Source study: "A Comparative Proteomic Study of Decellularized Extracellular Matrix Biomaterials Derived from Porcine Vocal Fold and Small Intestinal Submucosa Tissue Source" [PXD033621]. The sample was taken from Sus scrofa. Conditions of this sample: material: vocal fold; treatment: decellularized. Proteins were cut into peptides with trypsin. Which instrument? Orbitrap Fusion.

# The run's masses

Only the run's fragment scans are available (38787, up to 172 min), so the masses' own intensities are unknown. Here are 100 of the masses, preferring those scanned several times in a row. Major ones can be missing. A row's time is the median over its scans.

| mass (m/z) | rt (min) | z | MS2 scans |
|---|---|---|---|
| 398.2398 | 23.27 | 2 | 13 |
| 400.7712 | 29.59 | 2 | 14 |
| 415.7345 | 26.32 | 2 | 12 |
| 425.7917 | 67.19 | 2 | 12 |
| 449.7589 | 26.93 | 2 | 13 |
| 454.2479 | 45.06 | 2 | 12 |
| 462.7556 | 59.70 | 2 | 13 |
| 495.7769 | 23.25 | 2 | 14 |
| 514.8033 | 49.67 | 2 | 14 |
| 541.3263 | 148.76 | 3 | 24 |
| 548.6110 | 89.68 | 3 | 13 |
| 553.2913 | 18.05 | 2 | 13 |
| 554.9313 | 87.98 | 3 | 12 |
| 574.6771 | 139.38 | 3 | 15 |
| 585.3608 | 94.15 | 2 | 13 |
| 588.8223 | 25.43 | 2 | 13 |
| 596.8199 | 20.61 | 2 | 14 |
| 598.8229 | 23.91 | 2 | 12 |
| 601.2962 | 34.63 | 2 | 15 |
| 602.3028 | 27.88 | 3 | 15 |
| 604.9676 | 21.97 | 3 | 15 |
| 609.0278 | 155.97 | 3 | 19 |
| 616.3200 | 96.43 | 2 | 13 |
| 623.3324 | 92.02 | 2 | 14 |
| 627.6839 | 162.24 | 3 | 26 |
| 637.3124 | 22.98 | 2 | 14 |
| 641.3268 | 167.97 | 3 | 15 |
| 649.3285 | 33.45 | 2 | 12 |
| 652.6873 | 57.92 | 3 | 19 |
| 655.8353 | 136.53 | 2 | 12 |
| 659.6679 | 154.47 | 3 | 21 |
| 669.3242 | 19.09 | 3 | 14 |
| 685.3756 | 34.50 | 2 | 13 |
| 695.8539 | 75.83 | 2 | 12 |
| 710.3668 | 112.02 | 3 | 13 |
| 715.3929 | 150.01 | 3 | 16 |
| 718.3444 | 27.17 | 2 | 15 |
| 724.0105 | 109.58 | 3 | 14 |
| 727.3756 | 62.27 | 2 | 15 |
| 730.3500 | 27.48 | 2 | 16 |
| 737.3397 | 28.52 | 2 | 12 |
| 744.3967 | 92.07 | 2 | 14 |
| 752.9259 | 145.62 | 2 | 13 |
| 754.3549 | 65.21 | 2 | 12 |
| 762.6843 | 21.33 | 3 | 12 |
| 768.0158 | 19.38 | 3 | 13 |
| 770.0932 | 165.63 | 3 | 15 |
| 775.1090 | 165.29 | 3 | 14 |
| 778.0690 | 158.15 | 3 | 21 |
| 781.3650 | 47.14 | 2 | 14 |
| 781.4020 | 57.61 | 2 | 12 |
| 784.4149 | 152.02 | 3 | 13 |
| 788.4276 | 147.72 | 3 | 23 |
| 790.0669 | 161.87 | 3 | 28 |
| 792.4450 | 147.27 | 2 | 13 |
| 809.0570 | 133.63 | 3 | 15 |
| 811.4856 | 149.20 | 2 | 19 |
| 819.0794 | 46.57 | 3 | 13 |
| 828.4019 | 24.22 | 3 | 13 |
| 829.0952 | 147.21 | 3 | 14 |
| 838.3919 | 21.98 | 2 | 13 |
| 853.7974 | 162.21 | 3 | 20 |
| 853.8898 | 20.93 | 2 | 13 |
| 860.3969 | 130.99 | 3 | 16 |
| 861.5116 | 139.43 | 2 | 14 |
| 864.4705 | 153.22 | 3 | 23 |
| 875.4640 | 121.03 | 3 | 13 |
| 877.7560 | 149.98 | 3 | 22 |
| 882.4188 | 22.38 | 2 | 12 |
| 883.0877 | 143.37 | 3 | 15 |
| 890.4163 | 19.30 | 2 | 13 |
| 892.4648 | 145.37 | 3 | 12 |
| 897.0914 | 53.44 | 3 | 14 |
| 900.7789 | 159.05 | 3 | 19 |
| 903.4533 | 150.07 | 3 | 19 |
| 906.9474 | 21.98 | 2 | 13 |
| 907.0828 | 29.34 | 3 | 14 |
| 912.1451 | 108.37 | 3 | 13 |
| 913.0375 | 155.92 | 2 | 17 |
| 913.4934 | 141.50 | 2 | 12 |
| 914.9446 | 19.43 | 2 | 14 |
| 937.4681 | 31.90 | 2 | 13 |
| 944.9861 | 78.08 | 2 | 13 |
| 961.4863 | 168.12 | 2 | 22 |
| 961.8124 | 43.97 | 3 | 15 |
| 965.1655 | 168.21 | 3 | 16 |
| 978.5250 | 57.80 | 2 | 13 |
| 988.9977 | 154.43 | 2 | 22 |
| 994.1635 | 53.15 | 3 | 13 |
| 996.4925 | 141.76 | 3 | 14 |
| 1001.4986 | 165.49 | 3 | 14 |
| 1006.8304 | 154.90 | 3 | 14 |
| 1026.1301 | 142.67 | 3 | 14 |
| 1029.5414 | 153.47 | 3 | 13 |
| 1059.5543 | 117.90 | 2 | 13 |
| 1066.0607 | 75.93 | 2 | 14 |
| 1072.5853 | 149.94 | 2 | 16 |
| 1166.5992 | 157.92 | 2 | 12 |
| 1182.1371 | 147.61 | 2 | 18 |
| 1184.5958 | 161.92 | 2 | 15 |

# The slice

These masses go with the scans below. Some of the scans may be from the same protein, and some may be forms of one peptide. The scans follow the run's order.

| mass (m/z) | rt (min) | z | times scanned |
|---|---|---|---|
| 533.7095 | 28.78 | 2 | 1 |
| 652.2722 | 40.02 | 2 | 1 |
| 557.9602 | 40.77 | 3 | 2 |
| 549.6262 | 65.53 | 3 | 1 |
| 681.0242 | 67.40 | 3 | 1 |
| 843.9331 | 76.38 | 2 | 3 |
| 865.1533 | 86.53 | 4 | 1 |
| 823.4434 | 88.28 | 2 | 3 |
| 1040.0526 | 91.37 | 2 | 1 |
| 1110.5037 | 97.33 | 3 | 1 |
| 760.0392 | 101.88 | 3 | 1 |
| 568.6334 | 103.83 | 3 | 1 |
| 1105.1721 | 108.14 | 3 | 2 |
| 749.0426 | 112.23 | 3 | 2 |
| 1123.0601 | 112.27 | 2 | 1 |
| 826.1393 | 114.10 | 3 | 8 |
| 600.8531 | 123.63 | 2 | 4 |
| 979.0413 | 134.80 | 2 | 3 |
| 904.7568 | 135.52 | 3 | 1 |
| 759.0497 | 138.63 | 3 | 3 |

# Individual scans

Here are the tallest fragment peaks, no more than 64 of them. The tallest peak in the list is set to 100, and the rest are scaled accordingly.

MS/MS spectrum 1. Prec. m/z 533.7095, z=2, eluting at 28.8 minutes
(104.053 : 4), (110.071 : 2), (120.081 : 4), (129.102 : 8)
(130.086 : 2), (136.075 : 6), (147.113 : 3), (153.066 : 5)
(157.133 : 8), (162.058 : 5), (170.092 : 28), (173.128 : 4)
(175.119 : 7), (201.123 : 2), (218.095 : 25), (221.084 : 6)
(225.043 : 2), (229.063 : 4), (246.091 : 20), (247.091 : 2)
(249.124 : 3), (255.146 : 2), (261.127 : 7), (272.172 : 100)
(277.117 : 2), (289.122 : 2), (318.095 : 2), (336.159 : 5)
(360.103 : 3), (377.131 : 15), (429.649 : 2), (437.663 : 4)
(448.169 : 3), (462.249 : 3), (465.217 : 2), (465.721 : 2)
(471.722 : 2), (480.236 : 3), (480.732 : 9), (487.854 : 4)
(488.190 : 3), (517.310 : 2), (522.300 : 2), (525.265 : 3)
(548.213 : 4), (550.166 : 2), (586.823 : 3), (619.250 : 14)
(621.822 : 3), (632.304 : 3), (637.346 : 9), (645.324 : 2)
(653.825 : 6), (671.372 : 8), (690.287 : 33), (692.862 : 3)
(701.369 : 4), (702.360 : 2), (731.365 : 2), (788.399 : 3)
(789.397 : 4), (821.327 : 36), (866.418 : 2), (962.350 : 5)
Plausible peptides:
  NMMAAC(+58.01)DPR, 99%
Ions assigned: 175.12 y1, 272.17 y2, 548.21 y4, 619.25 y5, 690.29 y6, 821.33 y7, 246.09 b2, 377.13 b3, 448.17 b4, 255.15 y2-NH3, 229.06 b2-NH3, 360.10 b3-NH3, 218.10 a2, 104.05 imm. M

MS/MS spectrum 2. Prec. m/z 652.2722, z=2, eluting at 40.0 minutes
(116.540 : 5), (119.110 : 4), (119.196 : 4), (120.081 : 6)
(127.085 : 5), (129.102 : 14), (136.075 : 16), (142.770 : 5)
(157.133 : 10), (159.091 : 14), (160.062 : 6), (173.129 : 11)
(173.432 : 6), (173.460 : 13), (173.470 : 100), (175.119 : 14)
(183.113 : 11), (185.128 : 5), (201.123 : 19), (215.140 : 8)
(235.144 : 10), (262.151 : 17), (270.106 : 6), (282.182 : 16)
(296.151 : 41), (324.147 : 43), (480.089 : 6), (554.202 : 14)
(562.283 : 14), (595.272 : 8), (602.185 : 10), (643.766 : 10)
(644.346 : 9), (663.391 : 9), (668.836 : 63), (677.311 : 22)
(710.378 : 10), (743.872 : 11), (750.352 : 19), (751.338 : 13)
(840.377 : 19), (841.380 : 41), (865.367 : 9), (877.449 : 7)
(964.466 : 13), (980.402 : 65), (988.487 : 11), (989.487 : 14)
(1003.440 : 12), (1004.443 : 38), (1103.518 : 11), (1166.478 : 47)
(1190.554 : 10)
Plausible peptides:
  HWDDVVC(+58.01)ESR, 99%
Ions assigned: 175.12 y1, 262.15 y2, 750.35 y6, 865.37 y7, 980.40 y8, 1166.48 y9, 324.15 b2, 554.20 b4, 296.15 a2, 643.77 parent-NH3(2+), 159.09 imm. W

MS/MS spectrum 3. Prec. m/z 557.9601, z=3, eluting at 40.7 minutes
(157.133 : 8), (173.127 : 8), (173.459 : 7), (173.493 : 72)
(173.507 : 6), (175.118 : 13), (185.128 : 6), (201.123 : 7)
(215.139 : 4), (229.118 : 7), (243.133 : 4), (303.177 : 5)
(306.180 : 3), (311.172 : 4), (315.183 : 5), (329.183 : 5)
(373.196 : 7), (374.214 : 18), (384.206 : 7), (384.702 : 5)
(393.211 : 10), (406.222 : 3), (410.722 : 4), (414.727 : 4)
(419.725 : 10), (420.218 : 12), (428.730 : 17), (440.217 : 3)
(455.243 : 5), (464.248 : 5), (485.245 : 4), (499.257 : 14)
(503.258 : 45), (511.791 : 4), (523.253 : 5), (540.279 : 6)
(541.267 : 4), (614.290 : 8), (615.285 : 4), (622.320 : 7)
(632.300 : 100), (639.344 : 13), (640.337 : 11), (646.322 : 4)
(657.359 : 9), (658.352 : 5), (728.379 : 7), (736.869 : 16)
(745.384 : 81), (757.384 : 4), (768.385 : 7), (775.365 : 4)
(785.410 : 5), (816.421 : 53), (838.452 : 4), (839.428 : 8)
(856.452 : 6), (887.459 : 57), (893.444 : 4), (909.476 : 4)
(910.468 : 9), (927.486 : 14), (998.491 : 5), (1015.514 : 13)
Plausible peptides:
  QKAETVQAALEEAQR, 99%
Ions assigned: 175.12 y1, 303.18 y2, 374.21 y3, 503.26 y4, 632.30 y5, 745.38 y6, 373.20 y6(2+), 816.42 y7, 887.46 y8, 1015.51 y9, 657.36 b6, 329.18 b6(2+), 785.41 b7, 393.21 b7(2+), 856.45 b8, 428.73 b8(2+), 927.49 b9, 464.25 b9(2+), 485.25 y4-H2O, 614.29 y5-H2O, 998.49 y9-NH3, 499.26 y9-H2O(2+), 311.17 b3-NH3, 440.22 b4-NH3, 540.28 b5-H2O, 541.27 b5-NH3, 639.34 b6-H2O, 768.39 b7-NH3, 384.21 b7-H2O(2+), 384.70 b7-NH3(2+), 839.43 b8-NH3, 419.73 b8-H2O(2+), 420.22 b8-NH3(2+), 909.48 b9-H2O, 910.47 b9-NH3, 455.24 b9-H2O(2+), 511.79 b10-H2O(2+), 157.13 internal AL-CO, 173.13 internal TV-CO, 185.13 internal AL, 201.12 internal TV, 215.14 internal LE-CO, 243.13 internal LE

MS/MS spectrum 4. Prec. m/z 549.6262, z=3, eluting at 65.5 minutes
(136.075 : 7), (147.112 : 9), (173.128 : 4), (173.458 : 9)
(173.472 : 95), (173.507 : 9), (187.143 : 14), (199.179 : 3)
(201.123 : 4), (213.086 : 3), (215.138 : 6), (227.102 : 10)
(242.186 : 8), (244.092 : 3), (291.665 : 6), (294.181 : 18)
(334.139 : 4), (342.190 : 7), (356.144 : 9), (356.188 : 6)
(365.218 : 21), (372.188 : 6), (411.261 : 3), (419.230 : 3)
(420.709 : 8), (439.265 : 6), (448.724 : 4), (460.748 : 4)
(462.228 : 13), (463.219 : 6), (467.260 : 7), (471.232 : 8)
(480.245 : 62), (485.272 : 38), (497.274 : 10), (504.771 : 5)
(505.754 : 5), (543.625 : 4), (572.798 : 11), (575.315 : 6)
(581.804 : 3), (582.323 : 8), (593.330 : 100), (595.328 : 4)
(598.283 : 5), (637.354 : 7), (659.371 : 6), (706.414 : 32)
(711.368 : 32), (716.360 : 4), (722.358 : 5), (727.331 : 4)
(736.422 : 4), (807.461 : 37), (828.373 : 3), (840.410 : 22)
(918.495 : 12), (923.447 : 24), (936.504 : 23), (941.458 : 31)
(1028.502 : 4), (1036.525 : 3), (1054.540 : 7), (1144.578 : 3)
Plausible peptides:
  LKGADPEETILN(+0.98)AFK, 99%
Ions assigned: 147.11 y1, 294.18 y2, 365.22 y3, 480.25 y4, 593.33 y5, 706.41 y6, 807.46 y7, 936.50 y8, 581.80 y10(2+), 242.19 b2, 485.27 b5, 582.32 b6, 291.67 b6(2+), 711.37 b7, 356.19 b7(2+), 840.41 b8, 420.71 b8(2+), 941.46 b9, 471.23 b9(2+), 1054.54 b10, 463.22 y4-NH3, 918.50 y8-H2O, 572.80 y10-H2O(2+), 467.26 b5-H2O, 923.45 b9-H2O, 462.23 b9-H2O(2+), 1036.53 b10-H2O, 575.32 b11-H2O(2+), 543.63 parent-H2O(3+), 187.14 internal TI-CO, 213.09 internal DP, 215.14 internal TI, 227.10 internal PE, 244.09 internal GAD, 334.14 internal N(+0.98)AF, 356.14 internal PEE, 372.19 internal KGAD

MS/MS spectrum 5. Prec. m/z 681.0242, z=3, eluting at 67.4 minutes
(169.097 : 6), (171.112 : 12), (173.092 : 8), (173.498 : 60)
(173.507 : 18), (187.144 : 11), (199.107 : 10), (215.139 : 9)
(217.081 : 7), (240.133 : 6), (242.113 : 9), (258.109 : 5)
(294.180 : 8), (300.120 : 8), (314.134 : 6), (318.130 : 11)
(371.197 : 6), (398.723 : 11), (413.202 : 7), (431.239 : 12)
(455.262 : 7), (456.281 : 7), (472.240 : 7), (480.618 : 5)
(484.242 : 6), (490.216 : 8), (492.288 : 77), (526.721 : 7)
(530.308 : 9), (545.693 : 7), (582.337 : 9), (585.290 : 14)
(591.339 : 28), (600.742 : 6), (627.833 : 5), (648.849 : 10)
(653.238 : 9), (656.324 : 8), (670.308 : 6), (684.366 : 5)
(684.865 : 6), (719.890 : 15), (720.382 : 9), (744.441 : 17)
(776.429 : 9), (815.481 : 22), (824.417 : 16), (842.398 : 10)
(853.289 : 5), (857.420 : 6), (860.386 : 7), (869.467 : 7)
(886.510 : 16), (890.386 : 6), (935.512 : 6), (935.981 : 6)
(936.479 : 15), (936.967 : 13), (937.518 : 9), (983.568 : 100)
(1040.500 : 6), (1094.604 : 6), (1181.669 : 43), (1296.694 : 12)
Plausible peptides:
  ATSETLAADPTPAATIVHFK, 99%
Ions assigned: 294.18 y2, 431.24 y3, 530.31 y4, 744.44 y6, 815.48 y7, 886.51 y8, 983.57 y9, 492.29 y9(2+), 1181.67 y11, 591.34 y11(2+), 1296.69 y12, 648.85 y12(2+), 684.37 y13(2+), 719.89 y14(2+), 776.43 y15(2+), 173.09 b2, 490.22 b5, 860.39 b9, 582.34 y11-H2O(2+), 242.11 b3-H2O, 585.29 b6-H2O, 656.32 b7-H2O, 842.40 b9-H2O, 1040.50 b11-H2O, 169.10 internal PA, 171.11 internal PT-CO, 187.14 internal TL-CO, 199.11 internal PT, 215.14 internal TL, 217.08 internal SE, 240.13 internal PAA, 258.11 internal AAD, 300.12 internal TSE-H2O, 314.13 internal DPT, 318.13 internal TSE, 684.87 y13(2+) iso1

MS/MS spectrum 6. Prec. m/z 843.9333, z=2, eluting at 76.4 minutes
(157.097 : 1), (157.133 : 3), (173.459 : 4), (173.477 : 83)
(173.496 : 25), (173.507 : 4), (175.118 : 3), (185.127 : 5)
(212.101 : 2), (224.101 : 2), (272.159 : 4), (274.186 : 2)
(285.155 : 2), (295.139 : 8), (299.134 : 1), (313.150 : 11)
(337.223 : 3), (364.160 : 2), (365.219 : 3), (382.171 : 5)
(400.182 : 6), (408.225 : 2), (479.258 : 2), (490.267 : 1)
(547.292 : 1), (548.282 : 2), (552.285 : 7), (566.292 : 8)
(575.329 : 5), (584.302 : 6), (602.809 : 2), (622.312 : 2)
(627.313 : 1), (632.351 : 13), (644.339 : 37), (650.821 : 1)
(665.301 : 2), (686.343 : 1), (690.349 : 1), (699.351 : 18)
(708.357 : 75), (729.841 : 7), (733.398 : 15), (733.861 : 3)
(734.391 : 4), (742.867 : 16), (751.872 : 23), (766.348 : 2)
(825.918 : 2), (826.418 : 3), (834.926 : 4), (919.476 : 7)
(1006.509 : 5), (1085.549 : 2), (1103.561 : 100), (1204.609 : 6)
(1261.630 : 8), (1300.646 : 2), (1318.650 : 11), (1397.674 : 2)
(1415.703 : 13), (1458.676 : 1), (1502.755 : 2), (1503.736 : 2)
Plausible peptides:
  LASPGGTPSWTGPGFVR, 99%
Ions assigned: 175.12 y1, 274.19 y2, 575.33 y5, 632.35 y6, 733.40 y7, 919.48 y8, 1006.51 y9, 1103.56 y10, 552.29 y10(2+), 1204.61 y11, 602.81 y11(2+), 1261.63 y12, 1318.65 y13, 1415.70 y14, 708.36 y14(2+), 751.87 y15(2+), 185.13 b2, 272.16 b3, 584.30 b7, 1085.55 y10-H2O, 622.31 y12-H2O(2+), 1300.65 y13-H2O, 650.82 y13-H2O(2+), 699.35 y14-H2O(2+), 742.87 y15-H2O(2+), 408.23 b5-H2O, 566.29 b7-H2O, 157.13 a2, 834.93 parent-H2O(2+), 212.10 internal PGG, 299.13 internal SPGG, 313.15 internal ASPG

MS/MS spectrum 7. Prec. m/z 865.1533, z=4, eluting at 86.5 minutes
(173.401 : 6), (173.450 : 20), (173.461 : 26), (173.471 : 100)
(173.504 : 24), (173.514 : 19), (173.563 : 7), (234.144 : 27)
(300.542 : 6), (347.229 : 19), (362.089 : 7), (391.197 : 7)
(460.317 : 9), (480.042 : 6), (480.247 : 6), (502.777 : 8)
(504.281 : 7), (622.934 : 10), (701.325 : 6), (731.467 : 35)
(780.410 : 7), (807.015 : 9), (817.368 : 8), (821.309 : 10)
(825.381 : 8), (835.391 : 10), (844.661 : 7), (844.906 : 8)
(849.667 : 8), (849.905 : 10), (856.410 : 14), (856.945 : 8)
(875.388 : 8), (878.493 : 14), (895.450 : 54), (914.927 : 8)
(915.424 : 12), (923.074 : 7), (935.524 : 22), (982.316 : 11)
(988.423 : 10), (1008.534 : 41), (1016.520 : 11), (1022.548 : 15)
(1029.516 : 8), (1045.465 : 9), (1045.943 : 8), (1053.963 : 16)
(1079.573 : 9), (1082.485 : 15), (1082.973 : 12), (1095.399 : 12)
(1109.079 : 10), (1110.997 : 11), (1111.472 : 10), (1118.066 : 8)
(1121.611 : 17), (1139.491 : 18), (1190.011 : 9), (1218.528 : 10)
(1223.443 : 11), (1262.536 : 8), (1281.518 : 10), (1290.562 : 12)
Plausible peptides:
  KEAESC(+58.01)DC(+58.01)LQGFQLTHSLGGGTGSGM(+15.99)GTLLISK, 99%
Ions assigned: 234.14 y2, 347.23 y3, 460.32 y4, 731.47 y7, 878.49 y8, 935.52 y9, 1022.55 y10, 1079.57 y11, 895.45 y19(2+), 1118.07 y23(2+), 821.31 b7, 982.32 b8, 1095.40 b9, 1223.44 b10, 1053.96 b18(2+), 1082.49 b19(2+), 1111.00 b20(2+), 1139.49 b21(2+), 1190.01 b22(2+), 1218.53 b23(2+), 1290.56 b25(2+), 502.78 y10-H2O(2+), 1109.08 y23-H2O(2+), 988.42 b17-H2O(2+), 1045.47 b18-NH3(2+)

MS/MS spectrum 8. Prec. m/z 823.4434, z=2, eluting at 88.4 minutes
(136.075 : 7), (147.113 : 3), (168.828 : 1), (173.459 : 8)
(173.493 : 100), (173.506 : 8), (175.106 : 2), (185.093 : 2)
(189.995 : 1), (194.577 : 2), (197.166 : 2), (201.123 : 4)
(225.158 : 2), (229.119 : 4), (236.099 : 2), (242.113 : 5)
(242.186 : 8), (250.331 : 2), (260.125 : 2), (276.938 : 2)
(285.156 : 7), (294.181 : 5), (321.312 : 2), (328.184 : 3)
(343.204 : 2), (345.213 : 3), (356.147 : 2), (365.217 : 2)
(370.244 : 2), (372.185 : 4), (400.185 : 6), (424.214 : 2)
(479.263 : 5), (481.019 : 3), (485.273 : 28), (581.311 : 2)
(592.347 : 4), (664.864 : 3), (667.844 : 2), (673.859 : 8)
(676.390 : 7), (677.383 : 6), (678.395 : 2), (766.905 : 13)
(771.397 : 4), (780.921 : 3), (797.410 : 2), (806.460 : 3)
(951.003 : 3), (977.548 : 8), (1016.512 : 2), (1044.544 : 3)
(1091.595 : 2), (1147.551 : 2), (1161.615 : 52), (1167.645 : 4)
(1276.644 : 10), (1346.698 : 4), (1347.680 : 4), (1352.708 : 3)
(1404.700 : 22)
Against scan 4, this peptide measures about 0.98 Da lighter. Shared peaks include scan 4's b2, b5, y1, y2 and y3. Shifted by that mass, divided by the ion's charge: that scan's y4 to 479.26, y5 to 592.35, y10(2+) to 581.31.
Plausible peptides:
  LKGADPEETILNAFK, 99%
Ions assigned: 147.11 y1, 294.18 y2, 365.22 y3, 479.26 y4, 592.35 y5, 1161.62 y10, 581.31 y10(2+), 1276.64 y11, 1347.68 y12, 1404.70 y13, 766.91 y14(2+), 242.19 b2, 370.24 b4, 485.27 b5, 1352.71 b13, 225.16 b2-NH3, 356.15 internal PEE, 372.19 internal KGAD

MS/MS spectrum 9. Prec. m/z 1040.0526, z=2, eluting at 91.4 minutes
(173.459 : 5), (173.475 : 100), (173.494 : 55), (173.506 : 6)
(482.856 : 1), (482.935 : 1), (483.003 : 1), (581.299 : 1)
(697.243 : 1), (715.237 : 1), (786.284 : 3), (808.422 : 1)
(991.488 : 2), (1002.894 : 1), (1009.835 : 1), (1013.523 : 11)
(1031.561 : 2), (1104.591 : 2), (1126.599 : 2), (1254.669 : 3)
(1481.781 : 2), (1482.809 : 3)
Plausible peptides:
  QVGEAINLQIPFQGNPTPR, 60%
Ions assigned: 1013.52 y9, 1126.60 y10, 1254.67 y11, 1481.78 y13, 581.30 b6-NH3, 808.42 b8-NH3

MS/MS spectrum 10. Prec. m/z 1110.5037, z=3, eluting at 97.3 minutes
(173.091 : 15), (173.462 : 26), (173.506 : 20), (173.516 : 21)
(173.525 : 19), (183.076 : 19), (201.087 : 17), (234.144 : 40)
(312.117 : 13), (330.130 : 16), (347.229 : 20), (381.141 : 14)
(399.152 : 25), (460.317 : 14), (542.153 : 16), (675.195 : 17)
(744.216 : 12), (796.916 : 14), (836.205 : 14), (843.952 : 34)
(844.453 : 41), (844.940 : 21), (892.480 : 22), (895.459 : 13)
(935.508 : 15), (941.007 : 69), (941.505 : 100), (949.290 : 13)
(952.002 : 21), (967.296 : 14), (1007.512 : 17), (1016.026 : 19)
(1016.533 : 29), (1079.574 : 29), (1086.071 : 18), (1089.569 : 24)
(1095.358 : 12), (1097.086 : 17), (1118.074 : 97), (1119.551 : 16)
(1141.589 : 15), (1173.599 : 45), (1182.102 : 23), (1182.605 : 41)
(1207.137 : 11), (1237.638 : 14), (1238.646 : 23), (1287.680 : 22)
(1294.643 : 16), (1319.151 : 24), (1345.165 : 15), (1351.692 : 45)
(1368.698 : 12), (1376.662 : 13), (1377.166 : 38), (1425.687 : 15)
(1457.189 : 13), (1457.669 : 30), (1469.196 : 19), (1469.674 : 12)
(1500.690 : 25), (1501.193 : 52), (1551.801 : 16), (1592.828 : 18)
Relative to scan 7, the neutral mass is about 128.09 Da lighter. The peaks in common include that scan's y2, y3, y4, y9, y11, y19(2+) and y23(2+). Shifted by that mass: that scan's b9 to 967.30 (b8 here), b10 to 1095.36 (b9 here).
Plausible peptides:
  EAESC(+58.01)DC(+58.01)LQGFQLTHSLGGGTGSGM(+15.99)GTLLISK, 99%
Ions assigned: 234.14 y2, 347.23 y3, 460.32 y4, 935.51 y9, 1079.57 y11, 1237.64 y13, 1351.69 y15, 1551.80 y17, 844.94 y18(2+), 895.46 y19(2+), 952.00 y20(2+), 1016.03 y21(2+), 1089.57 y22(2+), 1118.07 y23(2+), 1182.10 y24(2+), 1238.65 y25(2+), 1319.15 y26(2+), 1376.66 y27(2+), 1457.19 y28(2+), 1500.69 y29(2+), 201.09 b2, 330.13 b3, 967.30 b8, 1095.36 b9, 1007.51 y21-NH3(2+), 1086.07 y23-CH4SO(2+), 1173.60 y24-NH3(2+), 183.08 b2-H2O, 312.12 b3-H2O, 399.15 b4-H2O, 675.20 b6-H2O, 836.21 b7-H2O, 949.29 b8-H2O, 173.09 a2, 1016.53 y21(2+) iso1, 1182.61 y24(2+) iso1, 1377.17 y27(2+) iso1, 1501.19 y29(2+) iso1

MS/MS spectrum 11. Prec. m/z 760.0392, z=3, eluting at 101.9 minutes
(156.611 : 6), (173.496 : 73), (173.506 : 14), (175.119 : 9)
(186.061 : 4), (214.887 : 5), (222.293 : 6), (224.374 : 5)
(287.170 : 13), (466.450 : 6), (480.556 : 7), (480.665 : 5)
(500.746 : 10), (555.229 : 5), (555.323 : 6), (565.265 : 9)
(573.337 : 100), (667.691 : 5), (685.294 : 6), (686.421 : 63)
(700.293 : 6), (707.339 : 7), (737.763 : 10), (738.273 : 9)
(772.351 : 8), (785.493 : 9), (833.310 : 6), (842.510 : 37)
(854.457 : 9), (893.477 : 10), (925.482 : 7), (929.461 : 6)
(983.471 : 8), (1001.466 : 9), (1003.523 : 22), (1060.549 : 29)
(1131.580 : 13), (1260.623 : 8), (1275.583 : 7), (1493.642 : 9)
Plausible peptides:
  LSLQNC(+58.01)SLTEAGC(+58.01)GVLPSTLR, 90%
Ions assigned: 175.12 y1, 573.34 y5, 287.17 y5(2+), 686.42 y6, 785.49 y7, 842.51 y8, 1003.52 y9, 1060.55 y10, 1131.58 y11, 1260.62 y12, 1275.58 b12, 1493.64 b14, 555.32 y5-H2O, 700.29 b6-NH3, 1001.47 b9-NH3

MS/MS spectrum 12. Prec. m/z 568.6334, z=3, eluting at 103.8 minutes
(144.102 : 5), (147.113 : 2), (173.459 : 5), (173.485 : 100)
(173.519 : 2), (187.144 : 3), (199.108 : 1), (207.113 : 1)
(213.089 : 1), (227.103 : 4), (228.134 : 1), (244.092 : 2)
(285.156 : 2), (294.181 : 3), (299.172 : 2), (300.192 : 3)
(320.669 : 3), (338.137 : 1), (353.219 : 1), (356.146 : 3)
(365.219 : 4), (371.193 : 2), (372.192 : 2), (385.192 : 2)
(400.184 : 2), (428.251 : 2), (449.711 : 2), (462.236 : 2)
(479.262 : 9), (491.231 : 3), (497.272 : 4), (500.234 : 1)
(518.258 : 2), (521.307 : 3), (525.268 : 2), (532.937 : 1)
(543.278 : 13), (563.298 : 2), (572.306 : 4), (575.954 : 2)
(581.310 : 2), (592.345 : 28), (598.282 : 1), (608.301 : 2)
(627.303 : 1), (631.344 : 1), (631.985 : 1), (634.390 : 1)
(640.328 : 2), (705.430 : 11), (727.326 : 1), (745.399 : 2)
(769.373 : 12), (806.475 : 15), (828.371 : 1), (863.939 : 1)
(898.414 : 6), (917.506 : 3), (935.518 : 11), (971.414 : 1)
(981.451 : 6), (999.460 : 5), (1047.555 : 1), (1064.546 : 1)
Against scan 8, the neutral mass is about 58.01 Da heavier. The peaks in common include scan 8's y1, y2, y3, y4, y5 and y10(2+). Moved by the same mass: that scan's b2 to 300.19, b4 to 428.25, b5 to 543.28.
Plausible peptides:
  LK(+58.01)GADPEETILNAFK, 75%
Ions assigned: 147.11 y1, 294.18 y2, 365.22 y3, 479.26 y4, 592.35 y5, 705.43 y6, 353.22 y6(2+), 806.48 y7, 935.52 y8, 581.31 y10(2+), 300.19 b2, 428.25 b4, 543.28 b5, 640.33 b6, 320.67 b6(2+), 769.37 b7, 385.19 b7(2+), 898.41 b8, 449.71 b8(2+), 999.46 b9, 500.23 b9(2+), 462.24 y4-NH3, 917.51 y8-H2O, 572.31 y10-H2O(2+), 525.27 b5-H2O, 981.45 b9-H2O, 491.23 b9-H2O(2+), 199.11 internal PE-CO, 213.09 internal DP, 227.10 internal PE, 228.13 internal LN, 244.09 internal GAD, 299.17 internal LNA, 338.14 internal PEE-H2O, 356.15 internal PEE

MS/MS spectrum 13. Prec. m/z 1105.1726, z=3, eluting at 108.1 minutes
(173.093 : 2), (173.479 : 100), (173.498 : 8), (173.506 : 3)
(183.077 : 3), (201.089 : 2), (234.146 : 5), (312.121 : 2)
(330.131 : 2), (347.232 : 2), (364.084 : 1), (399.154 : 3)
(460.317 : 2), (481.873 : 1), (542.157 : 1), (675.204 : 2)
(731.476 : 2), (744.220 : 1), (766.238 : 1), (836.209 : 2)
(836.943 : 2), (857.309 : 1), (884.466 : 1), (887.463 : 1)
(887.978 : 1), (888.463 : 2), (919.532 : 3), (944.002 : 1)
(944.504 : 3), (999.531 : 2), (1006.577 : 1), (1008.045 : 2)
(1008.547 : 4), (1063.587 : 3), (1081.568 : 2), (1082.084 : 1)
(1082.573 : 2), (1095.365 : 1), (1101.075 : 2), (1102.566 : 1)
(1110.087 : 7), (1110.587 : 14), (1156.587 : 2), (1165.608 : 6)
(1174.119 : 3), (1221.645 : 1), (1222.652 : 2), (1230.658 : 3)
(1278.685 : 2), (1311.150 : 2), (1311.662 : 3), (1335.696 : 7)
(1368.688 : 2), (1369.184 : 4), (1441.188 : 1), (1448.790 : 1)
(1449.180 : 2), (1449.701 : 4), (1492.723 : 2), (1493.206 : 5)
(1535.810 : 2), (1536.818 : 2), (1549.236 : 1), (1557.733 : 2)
Compared with scan 10, the neutral mass is about 15.99 Da lighter. Recurring here: that scan's b2, b3, b9, y2, y3 and y4. Moved by the same mass: that scan's y9 to 919.53, y11 to 1063.59, y13 to 1221.65, y15 to 1335.70, y17 to 1535.81.
Plausible peptides:
  EAESC(+58.01)DC(+58.01)LQGFQLTHSLGGGTGSGMGTLLISK, 99%
Ions assigned: 234.15 y2, 347.23 y3, 460.32 y4, 731.48 y7, 919.53 y9, 1006.58 y10, 1063.59 y11, 1221.65 y13, 1278.69 y14, 1335.70 y15, 1448.79 y16, 1535.81 y17, 836.94 y18(2+), 887.46 y19(2+), 944.00 y20(2+), 1008.05 y21(2+), 1081.57 y22(2+), 1110.09 y23(2+), 1174.12 y24(2+), 1230.66 y25(2+), 1311.15 y26(2+), 1368.69 y27(2+), 1449.18 y28(2+), 1492.72 y29(2+), 201.09 b2, 330.13 b3, 1095.37 b9, 999.53 y21-NH3(2+), 1101.08 y23-H2O(2+), 1165.61 y24-NH3(2+), 183.08 b2-H2O, 312.12 b3-H2O, 399.15 b4-H2O, 675.20 b6-H2O, 836.21 b7-H2O, 173.09 a2, 364.08 internal SC(+58.01)D, 944.50 y20(2+) iso1, 1008.55 y21(2+) iso1, 1110.59 y23(2+) iso1, 1222.65 y13 iso1, 1311.66 y26(2+) iso1, 1369.18 y27(2+) iso1, 1536.82 y17 iso1

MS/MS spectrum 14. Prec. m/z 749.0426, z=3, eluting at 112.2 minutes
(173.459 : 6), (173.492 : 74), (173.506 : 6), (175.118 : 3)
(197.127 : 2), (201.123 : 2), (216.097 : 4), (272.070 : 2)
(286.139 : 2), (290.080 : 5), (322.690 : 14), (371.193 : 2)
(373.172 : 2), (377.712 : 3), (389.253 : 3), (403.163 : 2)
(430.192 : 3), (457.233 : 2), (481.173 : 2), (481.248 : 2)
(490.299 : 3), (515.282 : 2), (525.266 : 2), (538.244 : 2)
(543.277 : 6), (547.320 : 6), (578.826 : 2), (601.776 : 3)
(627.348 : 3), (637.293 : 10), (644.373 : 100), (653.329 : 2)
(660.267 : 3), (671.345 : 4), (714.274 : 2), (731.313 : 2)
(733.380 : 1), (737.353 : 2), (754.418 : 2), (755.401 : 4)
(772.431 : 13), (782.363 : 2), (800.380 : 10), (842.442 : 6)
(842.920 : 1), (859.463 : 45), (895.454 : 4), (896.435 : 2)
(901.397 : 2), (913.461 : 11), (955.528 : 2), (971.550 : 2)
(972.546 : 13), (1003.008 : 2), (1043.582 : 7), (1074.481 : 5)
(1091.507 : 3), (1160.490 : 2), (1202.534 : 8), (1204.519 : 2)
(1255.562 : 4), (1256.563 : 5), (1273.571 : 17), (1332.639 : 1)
Plausible peptides:
  LGDSGIQELC(+58.01)QALSQPGTTLR, 99%
Ions assigned: 175.12 y1, 389.25 y3, 490.30 y4, 547.32 y5, 644.37 y6, 322.69 y6(2+), 772.43 y7, 859.46 y8, 972.55 y9, 1043.58 y10, 286.14 b3, 373.17 b4, 430.19 b5, 543.28 b6, 800.38 b8, 913.46 b9, 1074.48 b10, 1202.53 b11, 1273.57 b12, 627.35 y6-NH3, 754.42 y7-H2O, 755.40 y7-NH3, 377.71 y7-H2O(2+), 842.44 y8-NH3, 955.53 y9-NH3, 842.92 y15-H2O(2+), 525.27 b6-H2O, 653.33 b7-H2O, 782.36 b8-H2O, 895.45 b9-H2O, 896.44 b9-NH3, 1255.56 b12-H2O, 515.28 a6, 201.12 internal LS, 216.10 internal SQ, 290.08 internal C(+58.01)Q, 371.19 internal IQE, 403.16 internal LC(+58.01)Q, 1256.56 b12-H2O iso1

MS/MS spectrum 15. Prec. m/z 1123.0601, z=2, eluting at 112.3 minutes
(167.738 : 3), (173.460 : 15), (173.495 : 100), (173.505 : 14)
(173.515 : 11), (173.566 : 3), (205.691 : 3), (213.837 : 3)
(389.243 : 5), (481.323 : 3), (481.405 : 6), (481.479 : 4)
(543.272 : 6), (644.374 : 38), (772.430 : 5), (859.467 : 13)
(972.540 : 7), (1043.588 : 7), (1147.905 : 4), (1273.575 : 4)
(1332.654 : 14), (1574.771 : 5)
Same neutral mass as scan 14, at another charge and at about the same time. Shared peaks include scan 14's b6, b12, y6, y7, y8, y9 and y10.
Plausible peptides:
  LGDSGIQELC(+58.01)QALSQPGTTLR, 90%
Ions assigned: 644.37 y6, 772.43 y7, 859.47 y8, 972.54 y9, 1043.59 y10, 1332.65 y12, 1574.77 y14, 543.27 b6, 1273.58 b12

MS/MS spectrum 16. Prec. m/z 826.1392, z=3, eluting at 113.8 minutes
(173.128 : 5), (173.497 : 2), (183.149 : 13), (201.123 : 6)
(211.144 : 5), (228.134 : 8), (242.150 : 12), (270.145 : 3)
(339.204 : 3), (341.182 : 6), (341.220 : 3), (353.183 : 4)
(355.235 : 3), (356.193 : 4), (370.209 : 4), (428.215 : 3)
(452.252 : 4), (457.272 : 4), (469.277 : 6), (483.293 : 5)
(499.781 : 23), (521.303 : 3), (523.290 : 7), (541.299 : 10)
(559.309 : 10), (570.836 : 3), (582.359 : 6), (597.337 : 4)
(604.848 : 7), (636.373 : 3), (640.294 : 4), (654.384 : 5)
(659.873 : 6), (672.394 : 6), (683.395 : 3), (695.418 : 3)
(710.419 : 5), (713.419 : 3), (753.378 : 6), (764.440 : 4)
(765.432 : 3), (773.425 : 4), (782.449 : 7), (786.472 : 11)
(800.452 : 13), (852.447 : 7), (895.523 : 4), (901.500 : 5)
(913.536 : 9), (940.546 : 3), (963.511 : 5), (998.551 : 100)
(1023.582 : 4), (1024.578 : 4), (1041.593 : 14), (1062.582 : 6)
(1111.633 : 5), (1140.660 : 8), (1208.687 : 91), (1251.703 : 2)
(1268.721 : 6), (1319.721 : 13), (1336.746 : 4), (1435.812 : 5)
Plausible peptides:
  VTSASILQLQVQPLPNGQELLVK via the M+1 peak, 90%
Ions assigned: 786.47 y7, 201.12 b2, 559.31 b6, 672.39 b7, 800.45 b8, 913.54 b9, 1041.59 b10, 1140.66 b11, 1268.72 b12, 659.87 y12-NH3(2+), 270.15 b3-H2O, 341.18 b4-H2O, 428.22 b5-H2O, 541.30 b6-H2O, 654.38 b7-H2O, 895.52 b9-H2O, 1023.58 b10-H2O, 1251.70 b12-NH3, 173.13 a2, 339.20 internal QPL, 341.22 internal LQV, 355.24 internal ILQ, 356.19 internal QVQ, 370.21 internal QLQ, 469.28 internal QLQV, 483.29 internal LQLQ, 1024.58 b10-H2O iso1

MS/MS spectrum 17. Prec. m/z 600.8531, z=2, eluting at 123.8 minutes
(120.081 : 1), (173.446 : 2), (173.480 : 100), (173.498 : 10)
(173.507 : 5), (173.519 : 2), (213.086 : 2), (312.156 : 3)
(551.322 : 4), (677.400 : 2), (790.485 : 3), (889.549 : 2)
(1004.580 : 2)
Plausible peptides:
  VPDVIFELLR, 90%
Ions assigned: 677.40 y5, 790.49 y6, 889.55 y7, 1004.58 y8, 551.32 y9(2+), 312.16 b3, 120.08 imm. F

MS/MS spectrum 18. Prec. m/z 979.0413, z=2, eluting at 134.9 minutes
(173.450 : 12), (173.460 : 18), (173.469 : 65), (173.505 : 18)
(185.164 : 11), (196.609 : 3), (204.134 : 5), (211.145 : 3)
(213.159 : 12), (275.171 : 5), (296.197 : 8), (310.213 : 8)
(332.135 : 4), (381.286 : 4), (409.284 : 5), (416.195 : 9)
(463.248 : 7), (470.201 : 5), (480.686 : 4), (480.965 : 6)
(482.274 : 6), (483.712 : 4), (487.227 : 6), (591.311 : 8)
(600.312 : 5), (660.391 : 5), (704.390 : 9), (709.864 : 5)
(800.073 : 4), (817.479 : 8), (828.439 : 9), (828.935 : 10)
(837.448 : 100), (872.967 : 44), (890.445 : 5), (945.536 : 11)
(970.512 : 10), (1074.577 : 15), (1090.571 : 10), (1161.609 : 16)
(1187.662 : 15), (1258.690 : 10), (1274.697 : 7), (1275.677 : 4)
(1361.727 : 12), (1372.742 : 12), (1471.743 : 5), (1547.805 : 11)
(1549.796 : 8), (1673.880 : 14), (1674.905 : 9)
Plausible peptides:
  VIAPGFNALEQILQSTAGK, 99%
Ions assigned: 204.13 y2, 275.17 y3, 463.25 y5, 591.31 y6, 704.39 y7, 817.48 y8, 945.54 y9, 1074.58 y10, 1187.66 y11, 1258.69 y12, 1372.74 y13, 1673.88 y16, 837.45 y16(2+), 872.97 y17(2+), 213.16 b2, 828.44 y16-H2O(2+), 828.94 y16-NH3(2+), 185.16 a2, 416.20 internal PGFN, 487.23 internal PGFNA, 600.31 internal PGFNAL

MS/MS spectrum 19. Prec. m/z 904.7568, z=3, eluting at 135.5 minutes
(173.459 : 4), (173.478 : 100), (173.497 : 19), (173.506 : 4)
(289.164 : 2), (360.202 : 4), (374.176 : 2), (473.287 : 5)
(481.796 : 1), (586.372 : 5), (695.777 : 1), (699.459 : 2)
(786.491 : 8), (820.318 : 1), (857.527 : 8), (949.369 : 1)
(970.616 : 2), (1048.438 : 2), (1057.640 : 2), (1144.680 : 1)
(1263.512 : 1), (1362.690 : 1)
Plausible peptides:
  VLC(+58.01)LGDC(+58.01)EVTNSGC(+58.01)SSLASLLLANR, 99%
Ions assigned: 289.16 y2, 360.20 y3, 473.29 y4, 586.37 y5, 699.46 y6, 786.49 y7, 857.53 y8, 970.62 y9, 1057.64 y10, 1144.68 y11, 374.18 b3, 820.32 b7, 949.37 b8, 1048.44 b9, 1263.51 b11

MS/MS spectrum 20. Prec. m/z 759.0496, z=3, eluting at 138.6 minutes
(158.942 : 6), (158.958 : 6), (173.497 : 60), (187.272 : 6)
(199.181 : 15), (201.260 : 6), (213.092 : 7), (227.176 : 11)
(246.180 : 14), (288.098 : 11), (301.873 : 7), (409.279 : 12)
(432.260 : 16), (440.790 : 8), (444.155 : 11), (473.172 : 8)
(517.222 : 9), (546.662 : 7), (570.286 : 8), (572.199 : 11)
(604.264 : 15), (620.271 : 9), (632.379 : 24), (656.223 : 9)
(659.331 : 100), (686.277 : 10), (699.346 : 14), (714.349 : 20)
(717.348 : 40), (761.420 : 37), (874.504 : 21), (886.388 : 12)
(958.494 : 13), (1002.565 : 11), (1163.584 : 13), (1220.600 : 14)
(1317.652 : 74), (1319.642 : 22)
Plausible peptides:
  LLC(+58.01)ESLLQPGC(+58.01)QLESLWVK, 99%
Ions assigned: 246.18 y2, 432.26 y3, 632.38 y5, 761.42 y6, 874.50 y7, 1002.57 y8, 1163.58 y9, 1220.60 y10, 1317.65 y11, 659.33 y11(2+), 227.18 b2, 604.26 b5, 717.35 b6, 958.49 b8, 714.35 y12-H2O(2+), 699.35 b6-H2O, 199.18 a2, 444.16 internal QPGC(+58.01), 686.28 internal PGC(+58.01)QLE

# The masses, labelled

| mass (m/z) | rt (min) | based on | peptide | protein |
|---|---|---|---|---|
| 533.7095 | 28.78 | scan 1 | NMMAAC(+58.01)DPR | TUBB (or a close relative) |
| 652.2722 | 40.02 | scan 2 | HWDDVVC(+58.01)ESR | LAMB2 |
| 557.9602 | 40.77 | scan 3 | QKAETVQAALEEAQR | LAMB2 |
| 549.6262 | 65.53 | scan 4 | LKGADPEETILN(+0.98)AFK | MYL2 |
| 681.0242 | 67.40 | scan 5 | ATSETLAADPTPAATIVHFK | Tensin 1 (A0A8D1EGZ7) |
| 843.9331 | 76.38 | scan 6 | LASPGGTPSWTGPGFVR | LAMB2 |
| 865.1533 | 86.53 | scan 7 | KEAESC(+58.01)DC(+58.01)LQGFQLTHSLGGGTGSGM(+15.99)GTLLISK | TUBB |
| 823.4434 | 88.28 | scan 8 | LKGADPEETILNAFK | MYL2 |
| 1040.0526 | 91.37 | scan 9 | QVGEAINLQIPFQGNPTPR (uncertain) | Myosin-binding protein H (A0A8D1W4V3), if the peptide is right |
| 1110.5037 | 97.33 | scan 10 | EAESC(+58.01)DC(+58.01)LQGFQLTHSLGGGTGSGM(+15.99)GTLLISK | TUBB |
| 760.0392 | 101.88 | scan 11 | LSLQNC(+58.01)SLTEAGC(+58.01)GVLPSTLR | RNH1 |
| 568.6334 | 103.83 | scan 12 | LK(+58.01)GADPEETILNAFK (uncertain) | MYL2, if the peptide is right |
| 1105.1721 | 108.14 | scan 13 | EAESC(+58.01)DC(+58.01)LQGFQLTHSLGGGTGSGMGTLLISK | TUBB |
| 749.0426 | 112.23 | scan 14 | LGDSGIQELC(+58.01)QALSQPGTTLR | RNH1 |
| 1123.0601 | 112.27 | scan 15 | LGDSGIQELC(+58.01)QALSQPGTTLR | RNH1 |
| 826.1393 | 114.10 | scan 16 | VTSASILQLQVQPLPNGQELLVK via the M+1 peak | BPIFB1 |
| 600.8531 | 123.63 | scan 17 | VPDVIFELLR | Alpha-1-B glycoprotein (A0A8D1N9D4) |
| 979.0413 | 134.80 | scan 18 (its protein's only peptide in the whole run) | VIAPGFNALEQILQSTAGK | GSTZ1 (rests on one peptide) |
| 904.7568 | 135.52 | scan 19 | VLC(+58.01)LGDC(+58.01)EVTNSGC(+58.01)SSLASLLLANR | RNH1 |
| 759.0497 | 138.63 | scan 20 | LLC(+58.01)ESLLQPGC(+58.01)QLESLWVK | RNH1 |

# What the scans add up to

- Scans 1, 7, 10 and 13: 3 peptides of Tubulin beta chain (TUBB, Q767L7). These scans cover residues 122-154 and 298-306 of its 444 residues. 1 of the peptides could also come from a close relative.
- Scans 2, 3 and 6: 3 peptides of Laminin subunit beta-2 (LAMB2, A0A8D0Q8X1). These scans cover residues 279-288, 668-684 and 1690-1704 of its 1886 residues.
- Scans 11, 14, 15, 19 and 20: 4 peptides of Ribonuclease inhibitor (RNH1, P10775). These scans cover residues 85-105, 298-316 and 348-393 of its 456 residues.